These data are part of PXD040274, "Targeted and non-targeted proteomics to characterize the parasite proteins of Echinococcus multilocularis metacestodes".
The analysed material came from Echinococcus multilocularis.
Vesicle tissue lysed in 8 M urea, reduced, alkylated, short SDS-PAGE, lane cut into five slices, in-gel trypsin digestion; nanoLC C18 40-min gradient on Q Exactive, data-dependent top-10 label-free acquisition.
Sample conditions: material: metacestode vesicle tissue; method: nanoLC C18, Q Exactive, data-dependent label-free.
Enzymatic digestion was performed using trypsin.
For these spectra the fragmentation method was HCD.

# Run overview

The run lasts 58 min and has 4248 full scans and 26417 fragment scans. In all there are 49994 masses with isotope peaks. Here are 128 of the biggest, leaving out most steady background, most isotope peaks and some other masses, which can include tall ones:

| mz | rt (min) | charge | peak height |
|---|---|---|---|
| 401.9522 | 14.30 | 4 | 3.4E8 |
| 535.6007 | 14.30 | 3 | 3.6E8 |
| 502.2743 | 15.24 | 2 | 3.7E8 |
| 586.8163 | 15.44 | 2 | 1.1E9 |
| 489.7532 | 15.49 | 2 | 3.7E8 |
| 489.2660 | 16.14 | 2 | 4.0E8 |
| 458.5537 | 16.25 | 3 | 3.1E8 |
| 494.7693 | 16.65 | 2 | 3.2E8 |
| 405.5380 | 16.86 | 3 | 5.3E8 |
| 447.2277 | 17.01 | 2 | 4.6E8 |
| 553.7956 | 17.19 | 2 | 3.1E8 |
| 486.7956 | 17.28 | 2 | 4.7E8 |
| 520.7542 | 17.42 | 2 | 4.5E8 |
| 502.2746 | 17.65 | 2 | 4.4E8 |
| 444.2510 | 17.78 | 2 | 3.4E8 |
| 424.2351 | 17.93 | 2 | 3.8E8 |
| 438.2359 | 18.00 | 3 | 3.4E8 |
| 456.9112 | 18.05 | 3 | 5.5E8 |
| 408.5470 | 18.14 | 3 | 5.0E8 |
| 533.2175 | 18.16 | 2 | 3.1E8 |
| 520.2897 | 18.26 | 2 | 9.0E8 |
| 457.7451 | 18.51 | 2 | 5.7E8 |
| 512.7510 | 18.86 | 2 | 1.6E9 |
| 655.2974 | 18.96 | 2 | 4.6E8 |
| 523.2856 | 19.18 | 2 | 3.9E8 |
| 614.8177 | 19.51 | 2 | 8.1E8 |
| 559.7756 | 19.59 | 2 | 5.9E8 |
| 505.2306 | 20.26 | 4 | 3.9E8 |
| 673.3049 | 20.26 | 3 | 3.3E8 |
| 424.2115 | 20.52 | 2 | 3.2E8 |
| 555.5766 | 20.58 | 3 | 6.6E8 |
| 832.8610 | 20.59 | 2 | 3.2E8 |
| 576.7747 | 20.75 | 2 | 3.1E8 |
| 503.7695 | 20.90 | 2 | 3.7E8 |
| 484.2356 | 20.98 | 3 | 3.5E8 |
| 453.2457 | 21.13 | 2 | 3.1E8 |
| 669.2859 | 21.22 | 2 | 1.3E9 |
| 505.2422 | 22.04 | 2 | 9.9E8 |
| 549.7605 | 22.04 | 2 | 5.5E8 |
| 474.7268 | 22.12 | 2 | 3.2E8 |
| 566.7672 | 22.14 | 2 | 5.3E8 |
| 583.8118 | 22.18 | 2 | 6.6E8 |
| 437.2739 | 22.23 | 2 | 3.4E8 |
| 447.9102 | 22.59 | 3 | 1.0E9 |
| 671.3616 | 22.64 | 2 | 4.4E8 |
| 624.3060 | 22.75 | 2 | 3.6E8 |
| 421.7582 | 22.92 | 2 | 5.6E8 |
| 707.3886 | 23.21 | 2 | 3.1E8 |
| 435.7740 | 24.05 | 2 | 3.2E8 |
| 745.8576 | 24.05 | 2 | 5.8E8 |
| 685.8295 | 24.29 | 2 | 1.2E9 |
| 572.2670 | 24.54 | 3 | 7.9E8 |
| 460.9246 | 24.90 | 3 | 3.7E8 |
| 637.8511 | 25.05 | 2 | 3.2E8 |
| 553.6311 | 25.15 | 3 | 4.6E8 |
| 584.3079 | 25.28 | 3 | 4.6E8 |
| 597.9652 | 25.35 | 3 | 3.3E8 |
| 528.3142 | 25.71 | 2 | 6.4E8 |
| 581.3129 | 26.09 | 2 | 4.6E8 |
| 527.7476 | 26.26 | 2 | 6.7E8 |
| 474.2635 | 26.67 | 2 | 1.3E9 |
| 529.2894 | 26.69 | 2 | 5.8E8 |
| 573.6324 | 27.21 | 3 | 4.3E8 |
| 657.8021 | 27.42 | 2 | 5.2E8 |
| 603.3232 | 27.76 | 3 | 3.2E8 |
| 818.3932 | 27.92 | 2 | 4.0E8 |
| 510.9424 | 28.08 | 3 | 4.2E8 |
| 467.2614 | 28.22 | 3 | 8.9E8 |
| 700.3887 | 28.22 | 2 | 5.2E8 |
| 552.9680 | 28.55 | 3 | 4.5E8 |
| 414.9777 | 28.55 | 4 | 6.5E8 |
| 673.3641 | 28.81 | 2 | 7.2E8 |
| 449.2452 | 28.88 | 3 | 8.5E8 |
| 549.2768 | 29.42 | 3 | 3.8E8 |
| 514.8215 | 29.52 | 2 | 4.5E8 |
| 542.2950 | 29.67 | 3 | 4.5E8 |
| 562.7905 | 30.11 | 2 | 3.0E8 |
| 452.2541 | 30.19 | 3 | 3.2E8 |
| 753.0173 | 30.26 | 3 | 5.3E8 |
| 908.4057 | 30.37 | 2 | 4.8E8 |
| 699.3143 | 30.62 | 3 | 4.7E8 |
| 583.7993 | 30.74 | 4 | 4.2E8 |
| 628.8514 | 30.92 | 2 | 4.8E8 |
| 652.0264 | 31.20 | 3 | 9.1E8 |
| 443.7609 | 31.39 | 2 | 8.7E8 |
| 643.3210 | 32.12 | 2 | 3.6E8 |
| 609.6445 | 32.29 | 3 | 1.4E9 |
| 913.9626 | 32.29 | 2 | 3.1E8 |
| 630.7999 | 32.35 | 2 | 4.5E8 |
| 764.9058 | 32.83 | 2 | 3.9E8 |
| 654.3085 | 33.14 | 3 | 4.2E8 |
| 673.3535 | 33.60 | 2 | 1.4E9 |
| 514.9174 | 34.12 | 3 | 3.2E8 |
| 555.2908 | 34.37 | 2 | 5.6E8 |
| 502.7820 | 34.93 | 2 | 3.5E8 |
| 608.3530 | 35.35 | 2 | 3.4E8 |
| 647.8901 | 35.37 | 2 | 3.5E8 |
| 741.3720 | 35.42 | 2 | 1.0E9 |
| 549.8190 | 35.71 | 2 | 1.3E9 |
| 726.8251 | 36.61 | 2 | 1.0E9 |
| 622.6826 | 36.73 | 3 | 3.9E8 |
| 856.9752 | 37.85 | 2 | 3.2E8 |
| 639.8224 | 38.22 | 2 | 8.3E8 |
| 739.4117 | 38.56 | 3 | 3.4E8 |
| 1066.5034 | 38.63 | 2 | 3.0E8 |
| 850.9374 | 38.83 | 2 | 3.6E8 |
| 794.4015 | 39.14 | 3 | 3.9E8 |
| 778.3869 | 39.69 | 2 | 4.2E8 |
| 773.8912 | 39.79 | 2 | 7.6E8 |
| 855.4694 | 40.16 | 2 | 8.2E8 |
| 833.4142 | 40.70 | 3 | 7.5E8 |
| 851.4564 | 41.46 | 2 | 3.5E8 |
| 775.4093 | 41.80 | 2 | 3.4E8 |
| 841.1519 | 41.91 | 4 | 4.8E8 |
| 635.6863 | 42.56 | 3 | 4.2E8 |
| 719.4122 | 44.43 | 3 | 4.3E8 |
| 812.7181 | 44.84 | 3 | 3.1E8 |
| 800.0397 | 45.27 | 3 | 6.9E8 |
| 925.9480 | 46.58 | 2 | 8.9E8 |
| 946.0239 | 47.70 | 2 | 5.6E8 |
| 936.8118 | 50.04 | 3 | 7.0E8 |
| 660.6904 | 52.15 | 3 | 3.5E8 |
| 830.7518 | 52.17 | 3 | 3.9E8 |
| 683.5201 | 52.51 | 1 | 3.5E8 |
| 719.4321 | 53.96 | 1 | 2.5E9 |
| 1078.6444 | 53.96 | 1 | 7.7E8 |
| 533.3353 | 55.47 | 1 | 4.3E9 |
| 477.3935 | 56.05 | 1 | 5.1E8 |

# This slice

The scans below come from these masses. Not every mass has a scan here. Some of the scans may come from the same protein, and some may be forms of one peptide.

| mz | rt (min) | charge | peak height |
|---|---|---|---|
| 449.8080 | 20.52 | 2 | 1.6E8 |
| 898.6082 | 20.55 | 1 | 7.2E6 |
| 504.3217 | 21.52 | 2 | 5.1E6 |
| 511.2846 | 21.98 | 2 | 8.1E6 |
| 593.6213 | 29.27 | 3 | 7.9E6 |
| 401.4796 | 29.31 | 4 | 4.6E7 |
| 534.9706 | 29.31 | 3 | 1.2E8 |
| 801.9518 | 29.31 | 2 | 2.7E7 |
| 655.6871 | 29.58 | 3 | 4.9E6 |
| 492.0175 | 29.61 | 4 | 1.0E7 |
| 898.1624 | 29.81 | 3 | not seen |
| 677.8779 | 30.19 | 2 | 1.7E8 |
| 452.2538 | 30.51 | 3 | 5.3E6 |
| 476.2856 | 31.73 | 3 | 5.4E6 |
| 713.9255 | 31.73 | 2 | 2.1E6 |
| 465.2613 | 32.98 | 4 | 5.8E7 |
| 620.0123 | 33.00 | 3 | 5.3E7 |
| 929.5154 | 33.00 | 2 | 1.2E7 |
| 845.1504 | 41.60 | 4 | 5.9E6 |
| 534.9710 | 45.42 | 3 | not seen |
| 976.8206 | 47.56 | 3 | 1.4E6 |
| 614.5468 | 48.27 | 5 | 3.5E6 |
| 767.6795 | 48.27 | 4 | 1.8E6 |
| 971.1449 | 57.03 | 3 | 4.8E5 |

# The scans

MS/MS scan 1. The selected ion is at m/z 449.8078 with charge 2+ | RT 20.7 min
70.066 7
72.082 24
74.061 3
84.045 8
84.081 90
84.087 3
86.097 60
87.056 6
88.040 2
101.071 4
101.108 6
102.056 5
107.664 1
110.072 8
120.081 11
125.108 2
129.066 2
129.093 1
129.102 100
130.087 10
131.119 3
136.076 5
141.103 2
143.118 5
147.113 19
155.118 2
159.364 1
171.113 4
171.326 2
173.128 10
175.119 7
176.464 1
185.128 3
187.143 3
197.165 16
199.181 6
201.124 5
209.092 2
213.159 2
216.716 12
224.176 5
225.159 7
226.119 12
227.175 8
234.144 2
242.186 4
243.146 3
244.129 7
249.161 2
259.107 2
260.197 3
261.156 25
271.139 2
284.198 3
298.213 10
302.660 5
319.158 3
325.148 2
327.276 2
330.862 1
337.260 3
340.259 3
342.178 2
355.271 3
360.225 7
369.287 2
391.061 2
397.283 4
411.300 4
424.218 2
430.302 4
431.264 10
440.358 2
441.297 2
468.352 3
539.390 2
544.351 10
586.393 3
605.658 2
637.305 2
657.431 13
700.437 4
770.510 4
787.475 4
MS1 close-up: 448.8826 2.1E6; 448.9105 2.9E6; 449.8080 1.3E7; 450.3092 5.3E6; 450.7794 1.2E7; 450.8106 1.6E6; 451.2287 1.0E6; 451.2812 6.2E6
Marked peaks: 129.10 -> y1-H2O, 84.08 -> K-NH3 immonium, 86.10 -> L/I immonium, 261.16 -> y2, 72.08 -> V immonium, 147.11 -> y1, 657.43 -> y6, 130.09 -> y1-NH3, 431.26 -> y4, 298.21 -> int(IIA), 544.35 -> y5, 244.13 -> y2-NH3, 225.16 -> b2-NH3, 360.23 -> y3, 101.11 -> a1, 87.06 -> N immonium, 224.18 -> b2-H2O, 242.19 -> b2, 770.51 -> y7, 397.28 -> int(IIAV), 411.30 -> int(LIIA), 468.35 -> b4, 340.26 -> int(LII), 284.20 -> int(IAV), 337.26 -> b3-H2O, 243.15 -> y2-H2O, 355.27 -> b3, 441.30 -> precursor-NH3^2, 440.36 -> a4, 539.39 -> b5, 327.28 -> a3
Peptide call: KLIIAVNK 0.99
Protein: Elongation factor 1-alpha (EmuJ_000982200, A0A068YIV7)

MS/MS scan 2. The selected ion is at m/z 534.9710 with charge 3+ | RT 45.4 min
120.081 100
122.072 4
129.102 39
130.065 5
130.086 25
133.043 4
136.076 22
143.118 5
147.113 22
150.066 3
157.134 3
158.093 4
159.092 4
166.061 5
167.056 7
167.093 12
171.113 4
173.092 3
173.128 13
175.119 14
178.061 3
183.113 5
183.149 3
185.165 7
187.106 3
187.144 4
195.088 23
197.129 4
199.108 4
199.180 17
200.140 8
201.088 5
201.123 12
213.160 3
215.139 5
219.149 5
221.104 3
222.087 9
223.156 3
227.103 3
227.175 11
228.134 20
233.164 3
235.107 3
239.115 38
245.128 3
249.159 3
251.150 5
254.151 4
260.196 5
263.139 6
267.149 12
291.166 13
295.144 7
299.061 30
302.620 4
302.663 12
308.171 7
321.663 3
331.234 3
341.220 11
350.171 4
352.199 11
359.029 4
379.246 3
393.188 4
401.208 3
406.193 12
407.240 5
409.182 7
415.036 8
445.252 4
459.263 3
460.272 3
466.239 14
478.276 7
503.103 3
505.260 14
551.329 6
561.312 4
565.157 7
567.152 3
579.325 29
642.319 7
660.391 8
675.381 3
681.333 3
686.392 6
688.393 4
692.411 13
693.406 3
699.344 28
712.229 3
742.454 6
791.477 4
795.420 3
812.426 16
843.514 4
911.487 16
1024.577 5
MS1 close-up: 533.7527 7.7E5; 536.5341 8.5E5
Marked peaks: 129.10 -> y1-H2O, 239.12 -> b2, 579.33 -> b5, 699.34 -> y7, 130.09 -> y1-NH3, 195.09 -> y4-NH3^2, 147.11 -> y1, 812.43 -> y8, 911.49 -> y9, 505.26 -> y5, 466.24 -> b4, 692.41 -> b6, 291.17 -> y3, 406.19 -> y4, 352.20 -> b3, 341.22 -> int(INL), 478.28 -> int(HINL), 409.18 -> int(GHVD), 308.17 -> int(IGH), 642.32 -> y6, 551.33 -> a5, 1024.58 -> y10, 407.24 -> int(VIGH), 350.17 -> y7^2, 561.31 -> b5-H2O, 791.48 -> b7, 681.33 -> y7-H2O, 321.66 -> y6^2, 221.10 -> b2-H2O, 675.38 -> b6-NH3, 187.11 -> y2-NH3
Peptide call: THINLIVIGHVDSGK 0.99
Protein: Elongation factor 1-alpha (EmuJ_000982200, A0A068YIV7)

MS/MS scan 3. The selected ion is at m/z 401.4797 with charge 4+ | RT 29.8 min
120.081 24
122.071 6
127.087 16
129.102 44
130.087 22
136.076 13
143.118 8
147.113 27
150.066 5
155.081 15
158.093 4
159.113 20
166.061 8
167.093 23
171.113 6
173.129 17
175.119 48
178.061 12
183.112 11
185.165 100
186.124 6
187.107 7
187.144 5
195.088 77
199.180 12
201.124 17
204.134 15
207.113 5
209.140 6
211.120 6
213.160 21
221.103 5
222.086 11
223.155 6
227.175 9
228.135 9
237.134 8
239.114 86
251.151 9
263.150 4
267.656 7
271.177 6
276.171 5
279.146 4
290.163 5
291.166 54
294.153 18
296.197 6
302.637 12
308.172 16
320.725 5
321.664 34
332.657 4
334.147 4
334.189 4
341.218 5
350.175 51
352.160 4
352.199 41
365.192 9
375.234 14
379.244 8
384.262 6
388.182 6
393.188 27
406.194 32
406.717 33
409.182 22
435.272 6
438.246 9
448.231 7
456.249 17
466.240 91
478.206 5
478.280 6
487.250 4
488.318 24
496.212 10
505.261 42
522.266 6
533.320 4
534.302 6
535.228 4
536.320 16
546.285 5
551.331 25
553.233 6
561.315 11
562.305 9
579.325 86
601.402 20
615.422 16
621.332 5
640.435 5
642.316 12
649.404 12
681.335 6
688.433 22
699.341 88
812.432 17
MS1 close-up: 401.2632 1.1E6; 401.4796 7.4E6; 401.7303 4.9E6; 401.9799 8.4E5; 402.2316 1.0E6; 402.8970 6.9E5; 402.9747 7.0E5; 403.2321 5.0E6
Same neutral mass as scan 2, in a different charge state, but 16 min earlier. Recurring here: that scan's y3, y4, y5, y6, y6^2, y7, y7^2 and y8.
Marked peaks: 185.17 -> int(IV-CO), 466.24 -> b4, 699.34 -> y7, 579.33 -> b5, 239.11 -> b2, 195.09 -> y4-NH3^2, 291.17 -> y3, 350.18 -> y7^2, 129.10 -> y1-H2O, 505.26 -> y5, 352.20 -> b3, 321.66 -> y6^2, 406.72 -> y8^2, 406.19 -> y4, 147.11 -> y1, 551.33 -> a5, 409.18 -> int(GHVD), 130.09 -> y1-NH3, 213.16 -> int(IV), 294.15 -> int(GHV), 456.25 -> y9^2, 812.43 -> y8, 308.17 -> int(IGH), 204.13 -> y2, 642.32 -> y6, 199.18 -> int(LI-CO), 561.32 -> b5-H2O, 227.18 -> int(LI), 228.14 -> int(IN), 251.15 -> int(HI), 438.25 -> b12^3, 365.19 -> int(HIN), 237.13 -> int(HV), 143.12 -> int(IG-CO), 448.23 -> b4-H2O, 187.11 -> y2-NH3, 388.18 -> y4-H2O, 478.28 -> int(HINL), 681.34 -> y7-H2O, 209.14 -> int(HV-CO), 211.12 -> a2, 171.11 -> int(IG), 223.16 -> int(HI-CO), 186.12 -> y2-H2O, 221.10 -> b2-H2O, 341.22 -> int(INL), 290.16 -> b5^2, 487.25 -> y5-H2O, 334.19 -> b3-H2O, 352.16 -> int(HVD)
Peptide call: THINLIVIGHVDSGK 0.99
Protein: Elongation factor 1-alpha (EmuJ_000982200, A0A068YIV7)

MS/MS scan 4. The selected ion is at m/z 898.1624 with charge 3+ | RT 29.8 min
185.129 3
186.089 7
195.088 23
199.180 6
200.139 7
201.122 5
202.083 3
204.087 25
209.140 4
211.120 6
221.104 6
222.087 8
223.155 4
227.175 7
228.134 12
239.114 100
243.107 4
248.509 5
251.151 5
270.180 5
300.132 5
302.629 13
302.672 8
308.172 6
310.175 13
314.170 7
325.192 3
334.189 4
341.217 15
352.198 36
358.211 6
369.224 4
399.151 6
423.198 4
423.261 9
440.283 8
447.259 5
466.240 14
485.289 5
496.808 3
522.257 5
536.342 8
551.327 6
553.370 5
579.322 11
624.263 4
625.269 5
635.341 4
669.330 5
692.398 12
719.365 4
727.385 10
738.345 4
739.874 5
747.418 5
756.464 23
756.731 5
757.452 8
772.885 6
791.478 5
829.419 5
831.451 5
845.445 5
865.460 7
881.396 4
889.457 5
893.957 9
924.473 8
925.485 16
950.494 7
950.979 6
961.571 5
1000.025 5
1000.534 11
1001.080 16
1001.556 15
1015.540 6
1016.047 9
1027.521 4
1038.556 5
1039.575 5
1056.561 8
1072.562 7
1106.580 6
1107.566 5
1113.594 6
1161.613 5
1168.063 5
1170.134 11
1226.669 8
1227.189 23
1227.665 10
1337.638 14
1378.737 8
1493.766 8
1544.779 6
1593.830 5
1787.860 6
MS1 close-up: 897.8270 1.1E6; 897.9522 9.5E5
Marked peaks: 239.11 -> b2, 352.20 -> b3, 341.22 -> int(INL), 1001.56 -> y9-H2O, 466.24 -> b4, 310.18 -> y2, 692.40 -> b6, 1000.53 -> b20-H2O^2, 579.32 -> b5, 1170.13 -> y22^2, 893.96 -> y17^2, 423.26 -> y3, 1226.67 -> y23^2, 440.28 -> int(NLIV), 1493.77 -> y14, 1056.56 -> y20^2, 1378.74 -> y13, 536.34 -> y4, 950.49 -> y18^2, 865.46 -> y16^2, 551.33 -> a5, 211.12 -> a2, 1106.58 -> y10, 221.10 -> b2-H2O, 308.17 -> int(IGH), 961.57 -> b9, 791.48 -> b7, 1000.03 -> y19^2, 1161.61 -> y22-NH3^2, 270.18 -> int(VIG), 334.19 -> b3-H2O
Peptide call: THINLIVIGHVDSGKSTSTGHLIYK selected as M+2 0.99
Protein: Elongation factor 1-alpha (EmuJ_000982200, A0A068YIV7)

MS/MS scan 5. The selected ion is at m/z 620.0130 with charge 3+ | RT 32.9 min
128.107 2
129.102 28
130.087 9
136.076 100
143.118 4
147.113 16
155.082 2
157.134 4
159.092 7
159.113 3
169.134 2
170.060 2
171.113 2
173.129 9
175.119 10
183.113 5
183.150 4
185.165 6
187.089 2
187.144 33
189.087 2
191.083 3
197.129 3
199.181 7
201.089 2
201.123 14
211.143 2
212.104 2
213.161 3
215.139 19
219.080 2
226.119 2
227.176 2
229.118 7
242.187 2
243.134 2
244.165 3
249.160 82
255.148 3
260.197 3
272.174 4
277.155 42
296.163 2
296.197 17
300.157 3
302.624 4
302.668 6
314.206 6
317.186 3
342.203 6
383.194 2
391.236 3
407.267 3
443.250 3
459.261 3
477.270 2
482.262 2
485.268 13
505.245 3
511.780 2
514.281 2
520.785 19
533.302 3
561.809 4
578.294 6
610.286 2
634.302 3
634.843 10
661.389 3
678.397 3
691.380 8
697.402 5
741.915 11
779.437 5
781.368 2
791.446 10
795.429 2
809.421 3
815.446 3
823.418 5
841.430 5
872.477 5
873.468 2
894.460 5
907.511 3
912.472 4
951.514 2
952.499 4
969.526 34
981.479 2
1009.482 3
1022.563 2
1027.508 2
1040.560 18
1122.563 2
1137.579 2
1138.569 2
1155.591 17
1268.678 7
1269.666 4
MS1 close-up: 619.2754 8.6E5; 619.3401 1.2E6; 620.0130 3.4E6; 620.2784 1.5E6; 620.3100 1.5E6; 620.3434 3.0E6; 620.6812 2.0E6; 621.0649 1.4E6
Marked peaks: 136.08 -> Y immonium, 249.16 -> a2, 277.16 -> b2, 969.53 -> y8, 187.14 -> int(TI-CO), 129.10 -> y1-H2O, 215.14 -> int(TI), 520.79 -> y9^2, 1040.56 -> y9, 296.20 -> int(LVT-H2O), 1155.59 -> y10, 147.11 -> y1, 201.12 -> int(VT), 485.27 -> y8^2, 741.92 -> y13^2, 634.84 -> y11^2, 791.45 -> y14^2, 173.13 -> int(VT-CO), 130.09 -> y1-NH3, 691.38 -> y12^2, 229.12 -> int(ID), 1268.68 -> y11, 199.18 -> int(II-CO), 578.29 -> y10^2, 314.21 -> int(LVT), 185.17 -> int(LV-CO), 342.20 -> int(IID), 872.48 -> y7, 183.11 -> int(VT-H2O), 952.50 -> y8-NH3, 407.27 -> y3, 260.20 -> y2, 197.13 -> int(TI-H2O), 678.40 -> y5, 443.25 -> int(TIID), 459.26 -> b4-H2O, 213.16 -> int(LV), 815.45 -> y6, 300.16 -> int(IDA), 951.51 -> y8-H2O, 227.18 -> int(II), 477.27 -> b4, 226.12 -> int(APG), 242.19 -> y2-H2O, 511.78 -> y9-H2O^2, 1138.57 -> y10-NH3, 155.08 -> int(PG), 1137.58 -> y10-H2O, 1022.56 -> y9-H2O
Peptide call: YLVTIIDAPGHRDFIK 0.99
Protein: Elongation factor 1-alpha (EmuJ_000982200, A0A068YIV7)

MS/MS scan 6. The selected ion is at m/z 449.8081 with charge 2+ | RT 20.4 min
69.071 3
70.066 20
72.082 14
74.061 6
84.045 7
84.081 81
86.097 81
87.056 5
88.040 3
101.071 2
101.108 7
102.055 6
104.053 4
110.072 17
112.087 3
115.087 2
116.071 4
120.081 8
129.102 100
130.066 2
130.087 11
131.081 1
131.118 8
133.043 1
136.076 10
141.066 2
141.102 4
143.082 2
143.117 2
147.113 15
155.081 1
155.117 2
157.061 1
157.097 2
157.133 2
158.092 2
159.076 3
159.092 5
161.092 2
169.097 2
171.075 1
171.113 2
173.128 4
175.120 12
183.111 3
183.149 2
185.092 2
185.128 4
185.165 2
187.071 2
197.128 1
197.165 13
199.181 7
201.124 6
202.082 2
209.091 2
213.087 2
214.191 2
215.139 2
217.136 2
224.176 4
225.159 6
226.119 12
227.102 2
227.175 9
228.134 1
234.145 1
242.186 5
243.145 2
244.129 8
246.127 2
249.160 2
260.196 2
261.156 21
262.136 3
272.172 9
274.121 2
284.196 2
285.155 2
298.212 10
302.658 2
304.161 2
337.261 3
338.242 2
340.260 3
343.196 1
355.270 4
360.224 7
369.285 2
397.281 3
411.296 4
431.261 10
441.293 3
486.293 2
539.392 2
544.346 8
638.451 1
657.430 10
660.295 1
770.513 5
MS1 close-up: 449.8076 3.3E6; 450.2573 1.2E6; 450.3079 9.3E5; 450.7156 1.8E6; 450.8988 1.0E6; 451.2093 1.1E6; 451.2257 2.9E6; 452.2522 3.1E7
Same precursor as scan 1 and at about the same time. The peaks in common include scan 1's b5, y1, y2, y3, y4, y5, y6 and y7.
Marked peaks: 129.10 -> y1-H2O, 84.08 -> K-NH3 immonium, 86.10 -> L/I immonium, 261.16 -> y2, 147.11 -> y1, 72.08 -> V immonium, 130.09 -> y1-NH3, 657.43 -> y6, 431.26 -> y4, 298.21 -> int(IIA), 244.13 -> y2-NH3, 544.35 -> y5, 101.11 -> a1, 360.22 -> y3, 225.16 -> b2-NH3, 242.19 -> b2, 770.51 -> y7, 87.06 -> N immonium, 411.30 -> int(LIIA), 224.18 -> b2-H2O, 355.27 -> b3, 397.28 -> int(IIAV), 340.26 -> int(LII), 337.26 -> b3-H2O, 441.29 -> precursor-NH3^2, 539.39 -> b5, 284.20 -> int(IAV), 338.24 -> b3-NH3, 243.15 -> y2-H2O, 214.19 -> a2, 285.16 -> int(AVN), 343.20 -> y3-NH3
Peptide call: KLIIAVNK 0.99
Protein: Elongation factor 1-alpha (EmuJ_000982200, A0A068YIV7)

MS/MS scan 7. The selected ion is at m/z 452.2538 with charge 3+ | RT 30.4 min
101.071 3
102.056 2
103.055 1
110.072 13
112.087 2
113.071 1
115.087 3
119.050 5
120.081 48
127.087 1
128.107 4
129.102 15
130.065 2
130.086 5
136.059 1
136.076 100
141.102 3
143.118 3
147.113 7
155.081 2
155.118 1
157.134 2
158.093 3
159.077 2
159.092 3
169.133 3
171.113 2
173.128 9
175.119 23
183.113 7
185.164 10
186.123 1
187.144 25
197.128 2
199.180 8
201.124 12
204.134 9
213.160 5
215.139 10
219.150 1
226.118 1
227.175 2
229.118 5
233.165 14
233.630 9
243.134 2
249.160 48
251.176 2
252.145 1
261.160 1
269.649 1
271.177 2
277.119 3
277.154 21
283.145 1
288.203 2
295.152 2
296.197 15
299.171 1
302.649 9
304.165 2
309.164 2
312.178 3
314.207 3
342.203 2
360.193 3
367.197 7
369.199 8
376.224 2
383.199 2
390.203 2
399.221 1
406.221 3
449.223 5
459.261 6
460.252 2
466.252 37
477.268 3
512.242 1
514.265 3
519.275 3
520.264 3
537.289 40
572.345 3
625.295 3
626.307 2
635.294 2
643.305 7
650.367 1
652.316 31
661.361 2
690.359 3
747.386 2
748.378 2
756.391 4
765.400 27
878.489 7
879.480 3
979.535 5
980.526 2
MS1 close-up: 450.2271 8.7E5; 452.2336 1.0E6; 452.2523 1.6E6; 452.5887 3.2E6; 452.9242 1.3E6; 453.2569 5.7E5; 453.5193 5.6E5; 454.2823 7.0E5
Against scan 5, this peptide measures about 503.28 Da lighter. The peaks in common include scan 5's b2 and b4. Moved by the same mass, divided by the ion's charge: scan 5's y5 to 175.12 (y1 here), y6 to 312.18 (y2 here), y7 to 369.20 (y3 here), y8 to 466.25 (y4 here), y8^2 to 233.63 (y4^2 here).
Marked peaks: 136.08 -> Y immonium, 249.16 -> a2, 537.29 -> y5, 466.25 -> y4, 652.32 -> y6, 765.40 -> y7, 187.14 -> int(TI-CO), 175.12 -> y1, 277.15 -> b2, 296.20 -> int(LVT-H2O), 110.07 -> H immonium, 201.12 -> int(VT), 215.14 -> int(TI), 185.16 -> int(LV-CO), 233.63 -> y4^2, 173.13 -> int(VT-CO), 369.20 -> y3, 199.18 -> int(II-CO), 878.49 -> y8, 183.11 -> int(VT-H2O), 459.26 -> b4-H2O, 979.54 -> y9, 449.22 -> y4-NH3, 229.12 -> int(ID), 213.16 -> int(LV), 477.27 -> b4, 158.09 -> y1-NH3, 314.21 -> int(LVT), 572.35 -> b5-H2O, 312.18 -> y2, 520.26 -> y5-NH3, 635.29 -> y6-NH3, 747.39 -> y7-H2O, 342.20 -> int(IID), 376.22 -> b3, 112.09 -> R-NH3 immonium, 227.18 -> int(II), 295.15 -> y2-NH3, 383.20 -> y7^2, 748.38 -> y7-NH3, 155.08 -> int(PG), 197.13 -> int(TI-H2O), 226.12 -> int(APG), 127.09 -> int(PG-CO)
Peptide call: YLVTIIDAPGHR 0.99
Protein: Elongation factor 1-alpha (EmuJ_000982200, A0A068YIV7)

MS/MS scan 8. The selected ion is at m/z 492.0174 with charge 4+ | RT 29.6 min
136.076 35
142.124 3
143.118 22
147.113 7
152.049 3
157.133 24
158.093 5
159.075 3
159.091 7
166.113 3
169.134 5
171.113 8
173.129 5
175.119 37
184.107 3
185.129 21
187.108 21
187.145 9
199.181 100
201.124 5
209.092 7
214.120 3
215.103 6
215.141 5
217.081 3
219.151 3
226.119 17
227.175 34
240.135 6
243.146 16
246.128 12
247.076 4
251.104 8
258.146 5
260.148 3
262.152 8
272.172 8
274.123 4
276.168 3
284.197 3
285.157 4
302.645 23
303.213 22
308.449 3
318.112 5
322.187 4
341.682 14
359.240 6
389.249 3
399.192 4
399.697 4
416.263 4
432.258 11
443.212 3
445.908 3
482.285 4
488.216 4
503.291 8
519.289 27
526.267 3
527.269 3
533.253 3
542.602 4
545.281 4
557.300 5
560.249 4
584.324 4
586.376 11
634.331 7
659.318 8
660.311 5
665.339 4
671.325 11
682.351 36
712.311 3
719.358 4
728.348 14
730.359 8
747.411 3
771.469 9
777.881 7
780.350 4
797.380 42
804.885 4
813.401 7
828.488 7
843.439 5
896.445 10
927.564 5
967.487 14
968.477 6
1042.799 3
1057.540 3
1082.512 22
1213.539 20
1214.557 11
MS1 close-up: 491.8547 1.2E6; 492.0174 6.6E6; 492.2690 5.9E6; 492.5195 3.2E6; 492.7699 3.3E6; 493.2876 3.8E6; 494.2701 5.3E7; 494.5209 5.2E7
Marked peaks: 199.18 -> a2, 797.38 -> y6, 175.12 -> y1, 682.35 -> y5, 136.08 -> Y immonium, 227.18 -> b2, 519.29 -> y4, 157.13 -> int(IA-CO), 1082.51 -> y9, 303.21 -> y2, 143.12 -> int(AV-CO), 185.13 -> int(IA), 187.11 -> int(VD-CO), 1213.54 -> y10, 243.15 -> int(NK), 341.68 -> y5^2, 967.49 -> y8, 728.35 -> y12^2, 671.33 -> y11^2, 432.26 -> y3, 896.45 -> y7, 251.10 -> int(YS), 171.11 -> int(AV), 777.88 -> y13^2, 813.40 -> y14^2, 240.14 -> int(EK-H2O), 215.10 -> int(VD), 158.09 -> y1-NH3, 258.15 -> int(EK), 318.11 -> int(MDA), 247.08 -> int(MD), 542.60 -> y14^3, 780.35 -> y6-NH3, 804.89 -> y14-NH3^2, 399.19 -> y6^2, 285.16 -> int(AVN), 214.12 -> int(VN), 284.20 -> int(IAV), 217.08 -> int(SE), 260.15 -> y4^2
Peptide call: LIIAVNKMDAVDYSEKR 0.99
Protein: Elongation factor 1-alpha (EmuJ_000982200, A0A068YIV7)

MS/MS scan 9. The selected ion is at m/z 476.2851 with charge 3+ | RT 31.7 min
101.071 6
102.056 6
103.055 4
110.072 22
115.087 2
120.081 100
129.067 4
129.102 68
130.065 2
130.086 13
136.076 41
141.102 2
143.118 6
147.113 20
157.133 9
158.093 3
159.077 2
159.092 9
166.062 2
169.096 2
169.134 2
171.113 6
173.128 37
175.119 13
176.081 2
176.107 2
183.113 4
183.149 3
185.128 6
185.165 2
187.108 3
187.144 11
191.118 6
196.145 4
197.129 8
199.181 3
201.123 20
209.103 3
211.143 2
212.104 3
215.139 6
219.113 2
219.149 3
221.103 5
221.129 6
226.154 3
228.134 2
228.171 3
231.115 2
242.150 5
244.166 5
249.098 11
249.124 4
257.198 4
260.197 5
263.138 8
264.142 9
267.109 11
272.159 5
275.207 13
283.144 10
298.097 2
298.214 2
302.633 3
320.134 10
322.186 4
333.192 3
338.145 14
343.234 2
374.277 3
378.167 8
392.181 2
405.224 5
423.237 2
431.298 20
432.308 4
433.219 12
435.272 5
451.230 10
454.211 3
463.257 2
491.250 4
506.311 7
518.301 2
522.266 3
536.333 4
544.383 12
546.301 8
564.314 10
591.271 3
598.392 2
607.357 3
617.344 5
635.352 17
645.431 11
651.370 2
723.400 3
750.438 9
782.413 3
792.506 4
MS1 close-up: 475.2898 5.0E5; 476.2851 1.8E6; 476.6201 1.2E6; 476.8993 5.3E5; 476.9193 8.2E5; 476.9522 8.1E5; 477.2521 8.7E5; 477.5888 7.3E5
Marked peaks: 120.08 -> F immonium, 129.10 -> y1-H2O, 110.07 -> H immonium, 147.11 -> y1, 431.30 -> y4, 635.35 -> b6, 338.15 -> b3, 275.21 -> y2, 130.09 -> y1-NH3, 544.38 -> y5, 433.22 -> b4-H2O, 645.43 -> y6, 187.14 -> int(TL-CO), 249.10 -> b2-H2O, 267.11 -> b2, 451.23 -> b4, 564.31 -> b5, 320.13 -> b3-H2O, 157.13 -> int(AL-CO), 197.13 -> int(TL-H2O), 546.30 -> b5-H2O, 143.12 -> int(LG-CO), 102.06 -> a1, 191.12 -> int(AF-CO), 185.13 -> int(AL), 221.13 -> int(FT-CO), 171.11 -> int(LG), 215.14 -> int(TL), 435.27 -> int(HALL), 617.34 -> b6-H2O, 272.16 -> int(TLG), 249.12 -> int(FT), 322.19 -> int(HAL), 257.20 -> y2-H2O, 228.17 -> int(VK), 782.41 -> b7, 209.10 -> int(HA), 607.36 -> a6, 374.28 -> y3, 219.11 -> int(AF), 298.21 -> int(ALL), 231.12 -> int(FT-H2O), 423.24 -> a4
Peptide call: EHALLAFTLGVKK 0.99
Protein: Elongation factor 1-alpha (EmuJ_000982200, A0A068YIV7)

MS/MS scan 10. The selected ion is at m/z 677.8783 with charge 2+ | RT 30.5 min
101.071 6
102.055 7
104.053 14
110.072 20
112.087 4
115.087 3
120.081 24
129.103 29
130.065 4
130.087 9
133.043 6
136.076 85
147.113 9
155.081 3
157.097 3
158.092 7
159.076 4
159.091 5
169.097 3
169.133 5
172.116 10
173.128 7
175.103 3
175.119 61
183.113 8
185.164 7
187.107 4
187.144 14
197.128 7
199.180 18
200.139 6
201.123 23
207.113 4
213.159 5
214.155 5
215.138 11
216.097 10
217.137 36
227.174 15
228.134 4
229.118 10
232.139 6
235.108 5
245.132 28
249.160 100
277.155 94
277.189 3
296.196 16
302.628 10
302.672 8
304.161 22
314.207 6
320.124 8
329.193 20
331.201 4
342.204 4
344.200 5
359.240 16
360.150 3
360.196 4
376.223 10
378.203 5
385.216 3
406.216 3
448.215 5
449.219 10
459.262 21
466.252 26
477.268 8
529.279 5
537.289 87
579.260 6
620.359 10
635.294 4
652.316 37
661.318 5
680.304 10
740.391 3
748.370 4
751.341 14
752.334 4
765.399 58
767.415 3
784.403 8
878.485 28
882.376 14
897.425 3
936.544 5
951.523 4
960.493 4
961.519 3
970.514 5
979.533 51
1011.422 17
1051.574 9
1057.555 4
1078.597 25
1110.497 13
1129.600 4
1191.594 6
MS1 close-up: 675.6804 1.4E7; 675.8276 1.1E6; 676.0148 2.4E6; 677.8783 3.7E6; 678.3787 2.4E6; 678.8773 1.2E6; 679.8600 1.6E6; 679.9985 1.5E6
Same neutral mass as scan 7, at another charge and at about the same time. The peaks in common include that scan's b4, y1, y4, y5, y6, y7, y8 and y9.
Marked peaks: 249.16 -> a2, 277.16 -> b2, 537.29 -> y5, 136.08 -> Y immonium, 175.12 -> y1, 765.40 -> y7, 979.53 -> y9, 652.32 -> y6, 878.49 -> y8, 466.25 -> y4, 1078.60 -> y10, 201.12 -> int(VT), 459.26 -> b4-H2O, 110.07 -> H immonium, 199.18 -> int(II-CO), 296.20 -> int(LVT-H2O), 227.17 -> int(II), 187.14 -> int(TI-CO), 215.14 -> int(TI), 376.22 -> b3, 229.12 -> int(ID), 477.27 -> b4, 183.11 -> int(VT-H2O), 173.13 -> int(VT-CO), 197.13 -> int(TI-H2O), 158.09 -> y1-NH3, 185.16 -> int(LV-CO), 314.21 -> int(LVT), 213.16 -> int(LV), 342.20 -> int(IID), 635.29 -> y6-NH3, 112.09 -> R-NH3 immonium, 748.37 -> y7-NH3, 169.10 -> int(AP), 961.52 -> y9-H2O, 155.08 -> int(PG)
Peptide call: YLVTIIDAPGHR 0.99
Protein: Elongation factor 1-alpha (EmuJ_000982200, A0A068YIV7)

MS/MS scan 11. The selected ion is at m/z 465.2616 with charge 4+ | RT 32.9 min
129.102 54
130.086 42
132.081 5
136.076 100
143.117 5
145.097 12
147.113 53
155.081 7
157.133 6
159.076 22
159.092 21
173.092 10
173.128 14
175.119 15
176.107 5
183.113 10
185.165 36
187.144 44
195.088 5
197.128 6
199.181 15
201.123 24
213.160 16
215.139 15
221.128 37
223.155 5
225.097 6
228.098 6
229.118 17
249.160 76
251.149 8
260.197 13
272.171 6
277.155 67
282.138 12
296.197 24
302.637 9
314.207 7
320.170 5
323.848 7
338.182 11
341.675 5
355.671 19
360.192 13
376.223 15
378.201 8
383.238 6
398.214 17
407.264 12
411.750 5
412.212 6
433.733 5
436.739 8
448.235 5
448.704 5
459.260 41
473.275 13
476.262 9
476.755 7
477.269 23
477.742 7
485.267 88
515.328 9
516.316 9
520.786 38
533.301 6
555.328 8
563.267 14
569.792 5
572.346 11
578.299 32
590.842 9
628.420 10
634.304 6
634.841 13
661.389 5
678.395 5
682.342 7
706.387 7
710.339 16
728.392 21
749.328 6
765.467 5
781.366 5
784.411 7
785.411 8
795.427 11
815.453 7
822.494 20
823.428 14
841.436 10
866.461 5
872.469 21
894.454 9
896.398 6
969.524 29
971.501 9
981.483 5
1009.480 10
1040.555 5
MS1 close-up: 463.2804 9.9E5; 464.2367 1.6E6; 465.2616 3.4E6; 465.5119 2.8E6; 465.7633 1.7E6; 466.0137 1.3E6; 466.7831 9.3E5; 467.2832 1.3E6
The same neutral mass as scan 5, at another charge and at about the same time. Shared peaks include that scan's y6, y7, y8, y8^2, y9, y9^2, y10^2 and y11^2.
Marked peaks: 136.08 -> Y immonium, 485.27 -> y8^2, 249.16 -> a2, 277.16 -> b2, 129.10 -> y1-H2O, 147.11 -> y1, 187.14 -> int(TI-CO), 130.09 -> y1-NH3, 459.26 -> b4-H2O, 520.79 -> y9^2, 185.17 -> int(LV-CO), 578.30 -> y10^2, 969.52 -> y8, 296.20 -> int(LVT-H2O), 201.12 -> int(VT), 477.27 -> b4, 872.47 -> y7, 229.12 -> int(ID), 213.16 -> int(LV), 710.34 -> int(PGHRDF), 376.22 -> b3, 215.14 -> int(TI), 173.13 -> int(VT-CO), 563.27 -> int(PGHRD), 260.20 -> y2, 634.84 -> y11^2, 407.26 -> y3, 572.35 -> b5-H2O, 183.11 -> int(VT-H2O), 476.26 -> y8-H2O^2, 436.74 -> y7^2, 476.76 -> y8-NH3^2, 314.21 -> int(LVT), 815.45 -> y6, 323.85 -> y8^3, 155.08 -> int(PG), 197.13 -> int(TI-H2O), 1040.56 -> y9, 569.79 -> y10-NH3^2, 678.40 -> y5, 195.09 -> int(GH)
Peptide call: YLVTIIDAPGHRDFIK 0.99
Protein: Elongation factor 1-alpha (EmuJ_000982200, A0A068YIV7)

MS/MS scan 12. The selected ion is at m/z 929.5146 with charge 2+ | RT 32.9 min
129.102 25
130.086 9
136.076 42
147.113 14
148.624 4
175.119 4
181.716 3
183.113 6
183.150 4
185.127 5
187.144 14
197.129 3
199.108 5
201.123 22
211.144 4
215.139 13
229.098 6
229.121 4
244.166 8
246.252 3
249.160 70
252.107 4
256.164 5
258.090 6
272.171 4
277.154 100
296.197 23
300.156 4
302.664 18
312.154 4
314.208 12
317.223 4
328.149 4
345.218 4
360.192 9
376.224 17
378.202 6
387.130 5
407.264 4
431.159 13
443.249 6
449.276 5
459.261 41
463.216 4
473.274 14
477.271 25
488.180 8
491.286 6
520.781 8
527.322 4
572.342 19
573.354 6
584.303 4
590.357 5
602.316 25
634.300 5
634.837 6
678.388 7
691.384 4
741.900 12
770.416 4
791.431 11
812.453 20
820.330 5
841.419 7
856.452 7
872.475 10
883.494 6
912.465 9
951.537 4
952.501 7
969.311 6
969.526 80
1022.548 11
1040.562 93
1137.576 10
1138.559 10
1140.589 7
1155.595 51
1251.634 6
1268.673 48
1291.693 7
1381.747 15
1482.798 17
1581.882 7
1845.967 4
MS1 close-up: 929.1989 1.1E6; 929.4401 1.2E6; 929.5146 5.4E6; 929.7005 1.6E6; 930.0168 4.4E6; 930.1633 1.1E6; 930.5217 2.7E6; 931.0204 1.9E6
Same neutral mass as scan 5, in a different charge state and at about the same time. Shared peaks include scan 5's y9, y9^2, y10, y11, y11^2, y12^2, y13^2 and y14^2.
Marked peaks: 277.15 -> b2, 1040.56 -> y9, 969.53 -> y8, 249.16 -> a2, 1155.60 -> y10, 1268.67 -> y11, 136.08 -> Y immonium, 459.26 -> b4-H2O, 129.10 -> y1-H2O, 477.27 -> b4, 296.20 -> int(LVT-H2O), 201.12 -> int(VT), 572.34 -> b5-H2O, 376.22 -> b3, 1482.80 -> y13, 1381.75 -> y12, 187.14 -> int(TI-CO), 147.11 -> y1, 215.14 -> int(TI), 314.21 -> int(LVT), 741.90 -> y13^2, 791.43 -> y14^2, 1022.55 -> y9-H2O, 1137.58 -> y10-H2O, 1138.56 -> y10-NH3, 872.48 -> y7, 130.09 -> y1-NH3, 520.78 -> y9^2, 678.39 -> y5, 952.50 -> y8-NH3, 856.45 -> b15^2, 1581.88 -> y14, 183.11 -> int(VT-H2O), 1251.63 -> y11-NH3, 443.25 -> int(TIID), 634.84 -> y11^2, 590.36 -> b5, 449.28 -> a4, 407.26 -> y3, 300.16 -> int(IDA), 691.38 -> y12^2, 197.13 -> int(TI-H2O)
Peptide call: YLVTIIDAPGHRDFIK 0.99
Protein: Elongation factor 1-alpha (EmuJ_000982200, A0A068YIV7)

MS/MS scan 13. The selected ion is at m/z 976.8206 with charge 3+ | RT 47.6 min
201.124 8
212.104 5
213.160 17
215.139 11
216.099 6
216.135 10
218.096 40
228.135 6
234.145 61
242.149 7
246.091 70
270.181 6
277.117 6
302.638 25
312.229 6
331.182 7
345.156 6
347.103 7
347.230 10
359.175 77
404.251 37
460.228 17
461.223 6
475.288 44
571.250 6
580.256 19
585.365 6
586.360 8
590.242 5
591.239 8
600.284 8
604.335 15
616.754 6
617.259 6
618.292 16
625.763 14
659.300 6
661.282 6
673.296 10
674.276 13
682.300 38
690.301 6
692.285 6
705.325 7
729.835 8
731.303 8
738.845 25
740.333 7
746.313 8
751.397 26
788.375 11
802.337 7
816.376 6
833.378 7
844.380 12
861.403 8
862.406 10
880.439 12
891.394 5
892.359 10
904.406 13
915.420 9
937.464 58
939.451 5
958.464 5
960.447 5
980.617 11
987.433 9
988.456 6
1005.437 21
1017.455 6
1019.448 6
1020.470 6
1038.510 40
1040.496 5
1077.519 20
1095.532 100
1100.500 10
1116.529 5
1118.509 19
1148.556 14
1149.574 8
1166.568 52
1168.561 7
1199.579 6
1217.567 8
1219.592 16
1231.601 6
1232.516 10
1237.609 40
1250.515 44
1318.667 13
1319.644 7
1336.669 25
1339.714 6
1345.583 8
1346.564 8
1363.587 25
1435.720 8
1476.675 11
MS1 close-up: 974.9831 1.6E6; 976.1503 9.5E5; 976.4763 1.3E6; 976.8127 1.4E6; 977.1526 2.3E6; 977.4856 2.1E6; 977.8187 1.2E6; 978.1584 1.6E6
Marked peaks: 1095.53 -> y11, 234.15 -> y2, 937.46 -> y9, 1166.57 -> y12, 475.29 -> y5, 1237.61 -> y13, 1038.51 -> y10, 404.25 -> y4, 751.40 -> y7, 1336.67 -> y14, 1077.52 -> y11-H2O, 460.23 -> y9-H2O^2, 213.16 -> int(LV), 1219.59 -> y13-H2O, 604.34 -> y6, 1148.56 -> y12-H2O, 1318.67 -> y14-H2O, 880.44 -> y8, 215.14 -> int(IT), 347.23 -> y3, 216.14 -> y2-H2O, 201.12 -> int(IS), 242.15 -> int(VAA), 1319.64 -> y14-NH3, 347.10 -> int(ADC(cam)), 617.26 -> b6-NH3, 277.12 -> int(EF), 270.18 -> int(VVA), 312.23 -> int(LVV), 216.10 -> int(SQ)
Peptide call: NM(ox)ITGTSQADC(cam)AILVVAAGTGEFEAGISK selected as M+1 0.85
Protein: Elongation factor 1-alpha (EmuJ_000982200, A0A068YIV7)

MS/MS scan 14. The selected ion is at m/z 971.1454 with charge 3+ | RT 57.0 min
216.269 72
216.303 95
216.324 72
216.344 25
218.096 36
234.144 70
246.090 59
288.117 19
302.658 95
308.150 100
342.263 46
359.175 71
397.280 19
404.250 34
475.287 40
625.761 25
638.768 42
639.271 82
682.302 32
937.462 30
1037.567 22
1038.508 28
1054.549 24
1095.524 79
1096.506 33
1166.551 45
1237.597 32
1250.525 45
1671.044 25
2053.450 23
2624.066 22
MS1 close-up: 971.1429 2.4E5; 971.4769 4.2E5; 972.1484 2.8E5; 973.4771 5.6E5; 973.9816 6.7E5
Marked peaks: 1095.52 -> y11, 359.18 -> b3, 234.14 -> y2, 246.09 -> b2, 1250.53 -> b12, 475.29 -> y5, 218.10 -> a2, 404.25 -> y4, 1237.60 -> y13, 937.46 -> y9, 1038.51 -> y10, 397.28 -> int(AILV), 288.12 -> int(TGE)
Peptide call: NMITGTSQADC(cam)AILVVAAGTGEFEAGISK 0.90
Protein: Elongation factor 1-alpha (EmuJ_000982200, A0A068YIV7)

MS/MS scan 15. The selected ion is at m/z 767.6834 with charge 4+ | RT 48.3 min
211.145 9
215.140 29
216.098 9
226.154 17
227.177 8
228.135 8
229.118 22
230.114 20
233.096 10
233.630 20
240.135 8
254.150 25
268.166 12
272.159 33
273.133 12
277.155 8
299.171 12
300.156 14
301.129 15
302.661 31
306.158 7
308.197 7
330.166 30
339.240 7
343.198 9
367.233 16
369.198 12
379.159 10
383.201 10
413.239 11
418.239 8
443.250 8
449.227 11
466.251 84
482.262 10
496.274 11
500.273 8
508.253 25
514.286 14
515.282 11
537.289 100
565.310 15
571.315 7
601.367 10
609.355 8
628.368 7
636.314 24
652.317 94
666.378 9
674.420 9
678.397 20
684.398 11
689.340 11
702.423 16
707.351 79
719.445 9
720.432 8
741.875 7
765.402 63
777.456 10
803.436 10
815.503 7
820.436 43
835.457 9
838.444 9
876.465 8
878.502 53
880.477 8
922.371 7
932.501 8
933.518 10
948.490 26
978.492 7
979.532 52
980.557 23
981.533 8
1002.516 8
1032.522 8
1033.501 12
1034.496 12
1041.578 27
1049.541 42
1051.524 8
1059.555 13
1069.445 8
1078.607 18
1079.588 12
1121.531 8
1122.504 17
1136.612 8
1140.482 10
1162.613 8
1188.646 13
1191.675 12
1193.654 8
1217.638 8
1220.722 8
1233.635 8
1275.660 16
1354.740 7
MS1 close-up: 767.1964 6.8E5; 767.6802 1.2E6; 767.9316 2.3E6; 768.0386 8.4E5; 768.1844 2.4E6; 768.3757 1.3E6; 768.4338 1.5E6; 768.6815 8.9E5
Against scan 10, this peptide measures about 1712.96 Da heavier. The peaks in common include scan 10's y4, y5, y6, y7, y9 and y10.
Marked peaks: 537.29 -> y5, 652.32 -> y6, 466.25 -> y4, 765.40 -> y7, 979.53 -> y9, 272.16 -> b3, 330.17 -> int(TID), 254.15 -> b3-H2O, 233.63 -> y4^2, 1078.61 -> y10, 702.42 -> int(PKYLVT), 367.23 -> b4-H2O, 300.16 -> int(DIA), 1191.68 -> y11, 369.20 -> y3, 684.40 -> b7, 413.24 -> int(IDIA), 449.23 -> y4-NH3, 601.37 -> int(PKYLV), 383.20 -> y7^2, 482.26 -> b5-H2O, 666.38 -> b7-H2O, 500.27 -> b5, 443.25 -> int(ITID), 1354.74 -> y12
Peptide call: GITIDIALWKFETPKYLVTIIDAPGHR 0.99
Protein: Elongation factor 1-alpha (EmuJ_000982200, A0A068YIV7)

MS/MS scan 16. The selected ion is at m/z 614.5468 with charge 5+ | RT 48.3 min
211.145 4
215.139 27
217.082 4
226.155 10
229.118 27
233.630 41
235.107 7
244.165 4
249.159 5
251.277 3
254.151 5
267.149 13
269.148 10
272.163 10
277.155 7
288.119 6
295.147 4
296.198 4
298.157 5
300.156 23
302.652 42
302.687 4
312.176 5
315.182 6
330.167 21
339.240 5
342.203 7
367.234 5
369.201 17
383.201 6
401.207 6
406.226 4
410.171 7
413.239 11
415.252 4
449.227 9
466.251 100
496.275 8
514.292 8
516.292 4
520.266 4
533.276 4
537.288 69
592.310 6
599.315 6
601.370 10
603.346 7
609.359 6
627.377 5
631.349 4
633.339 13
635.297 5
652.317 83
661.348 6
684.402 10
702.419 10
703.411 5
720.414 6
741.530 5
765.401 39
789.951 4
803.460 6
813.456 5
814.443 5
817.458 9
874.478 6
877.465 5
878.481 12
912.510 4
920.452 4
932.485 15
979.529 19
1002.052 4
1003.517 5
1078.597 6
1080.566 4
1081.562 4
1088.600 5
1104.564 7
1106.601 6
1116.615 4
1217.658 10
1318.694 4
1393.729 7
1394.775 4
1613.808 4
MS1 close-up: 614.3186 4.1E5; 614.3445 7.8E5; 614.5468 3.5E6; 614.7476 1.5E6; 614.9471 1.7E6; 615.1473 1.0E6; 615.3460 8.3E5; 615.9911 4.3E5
Marked peaks: 466.25 -> y4, 652.32 -> y6, 537.29 -> y5, 233.63 -> y4^2, 765.40 -> y7, 215.14 -> int(IT), 229.12 -> int(ID), 300.16 -> int(DIA), 330.17 -> int(TID), 979.53 -> y9, 369.20 -> y3, 878.48 -> y8, 413.24 -> int(IDIA), 226.16 -> int(PK), 272.16 -> b3, 702.42 -> int(PKYLVT), 601.37 -> int(PKYLV), 269.15 -> y5^2, 684.40 -> b7, 449.23 -> y4-NH3, 277.16 -> int(YL), 342.20 -> int(IDI), 383.20 -> y7^2, 315.18 -> int(WK), 1078.60 -> y10, 254.15 -> b3-H2O, 367.23 -> b4-H2O, 249.16 -> int(YL-CO), 635.30 -> y6-NH3, 312.18 -> y2, 244.17 -> a3, 295.15 -> y2-NH3, 520.27 -> y5-NH3
Peptide call: GITIDIALWKFETPKYLVTIIDAPGHR selected as M+1 0.90
Protein: Elongation factor 1-alpha (EmuJ_000982200, A0A068YIV7)

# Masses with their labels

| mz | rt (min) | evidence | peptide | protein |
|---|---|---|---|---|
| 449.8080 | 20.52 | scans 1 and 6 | KLIIAVNK | Elongation factor 1-alpha (A0A068YIV7) |
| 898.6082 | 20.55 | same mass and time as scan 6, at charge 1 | KLIIAVNK | Elongation factor 1-alpha (A0A068YIV7) |
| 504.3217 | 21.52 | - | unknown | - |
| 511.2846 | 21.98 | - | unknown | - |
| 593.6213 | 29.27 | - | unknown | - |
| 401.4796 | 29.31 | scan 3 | THINLIVIGHVDSGK | Elongation factor 1-alpha (A0A068YIV7) |
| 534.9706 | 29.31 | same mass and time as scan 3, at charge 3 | THINLIVIGHVDSGK | Elongation factor 1-alpha (A0A068YIV7) |
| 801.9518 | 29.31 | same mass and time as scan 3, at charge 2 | THINLIVIGHVDSGK | Elongation factor 1-alpha (A0A068YIV7) |
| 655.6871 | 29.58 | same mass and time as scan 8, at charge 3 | LIIAVNKMDAVDYSEKR | Elongation factor 1-alpha (A0A068YIV7) |
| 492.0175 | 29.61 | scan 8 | LIIAVNKMDAVDYSEKR | Elongation factor 1-alpha (A0A068YIV7) |
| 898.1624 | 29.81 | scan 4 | THINLIVIGHVDSGKSTSTGHLIYK selected as M+2 | Elongation factor 1-alpha (A0A068YIV7) |
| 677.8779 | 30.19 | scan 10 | YLVTIIDAPGHR | Elongation factor 1-alpha (A0A068YIV7) |
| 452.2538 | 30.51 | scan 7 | YLVTIIDAPGHR | Elongation factor 1-alpha (A0A068YIV7) |
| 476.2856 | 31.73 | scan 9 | EHALLAFTLGVKK | Elongation factor 1-alpha (A0A068YIV7) |
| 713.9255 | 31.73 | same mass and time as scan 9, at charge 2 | EHALLAFTLGVKK | Elongation factor 1-alpha (A0A068YIV7) |
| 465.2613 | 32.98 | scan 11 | YLVTIIDAPGHRDFIK | Elongation factor 1-alpha (A0A068YIV7) |
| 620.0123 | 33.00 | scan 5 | YLVTIIDAPGHRDFIK | Elongation factor 1-alpha (A0A068YIV7) |
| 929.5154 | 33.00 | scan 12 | YLVTIIDAPGHRDFIK | Elongation factor 1-alpha (A0A068YIV7) |
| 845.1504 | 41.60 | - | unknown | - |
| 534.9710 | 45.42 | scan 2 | THINLIVIGHVDSGK | Elongation factor 1-alpha (A0A068YIV7) |
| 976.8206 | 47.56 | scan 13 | NM(ox)ITGTSQADC(cam)AILVVAAGTGEFEAGISK selected as M+1 | Elongation factor 1-alpha (A0A068YIV7) |
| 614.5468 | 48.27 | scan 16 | GITIDIALWKFETPKYLVTIIDAPGHR selected as M+1 | Elongation factor 1-alpha (A0A068YIV7) |
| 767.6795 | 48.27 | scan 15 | GITIDIALWKFETPKYLVTIIDAPGHR | Elongation factor 1-alpha (A0A068YIV7) |
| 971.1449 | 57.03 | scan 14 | NMITGTSQADC(cam)AILVVAAGTGEFEAGISK | Elongation factor 1-alpha (A0A068YIV7) |

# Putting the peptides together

- Scans 1, 2, 3, 4, 5, 6, 7, 8, 9, 10, 11, 12, 13, 14, 15 and 16: 9 peptides of Elongation factor 1-alpha (EmuJ_000982200, A0A068YIV7). These scans cover residues 33-57, 97-156 and 162-191 of its 475 residues.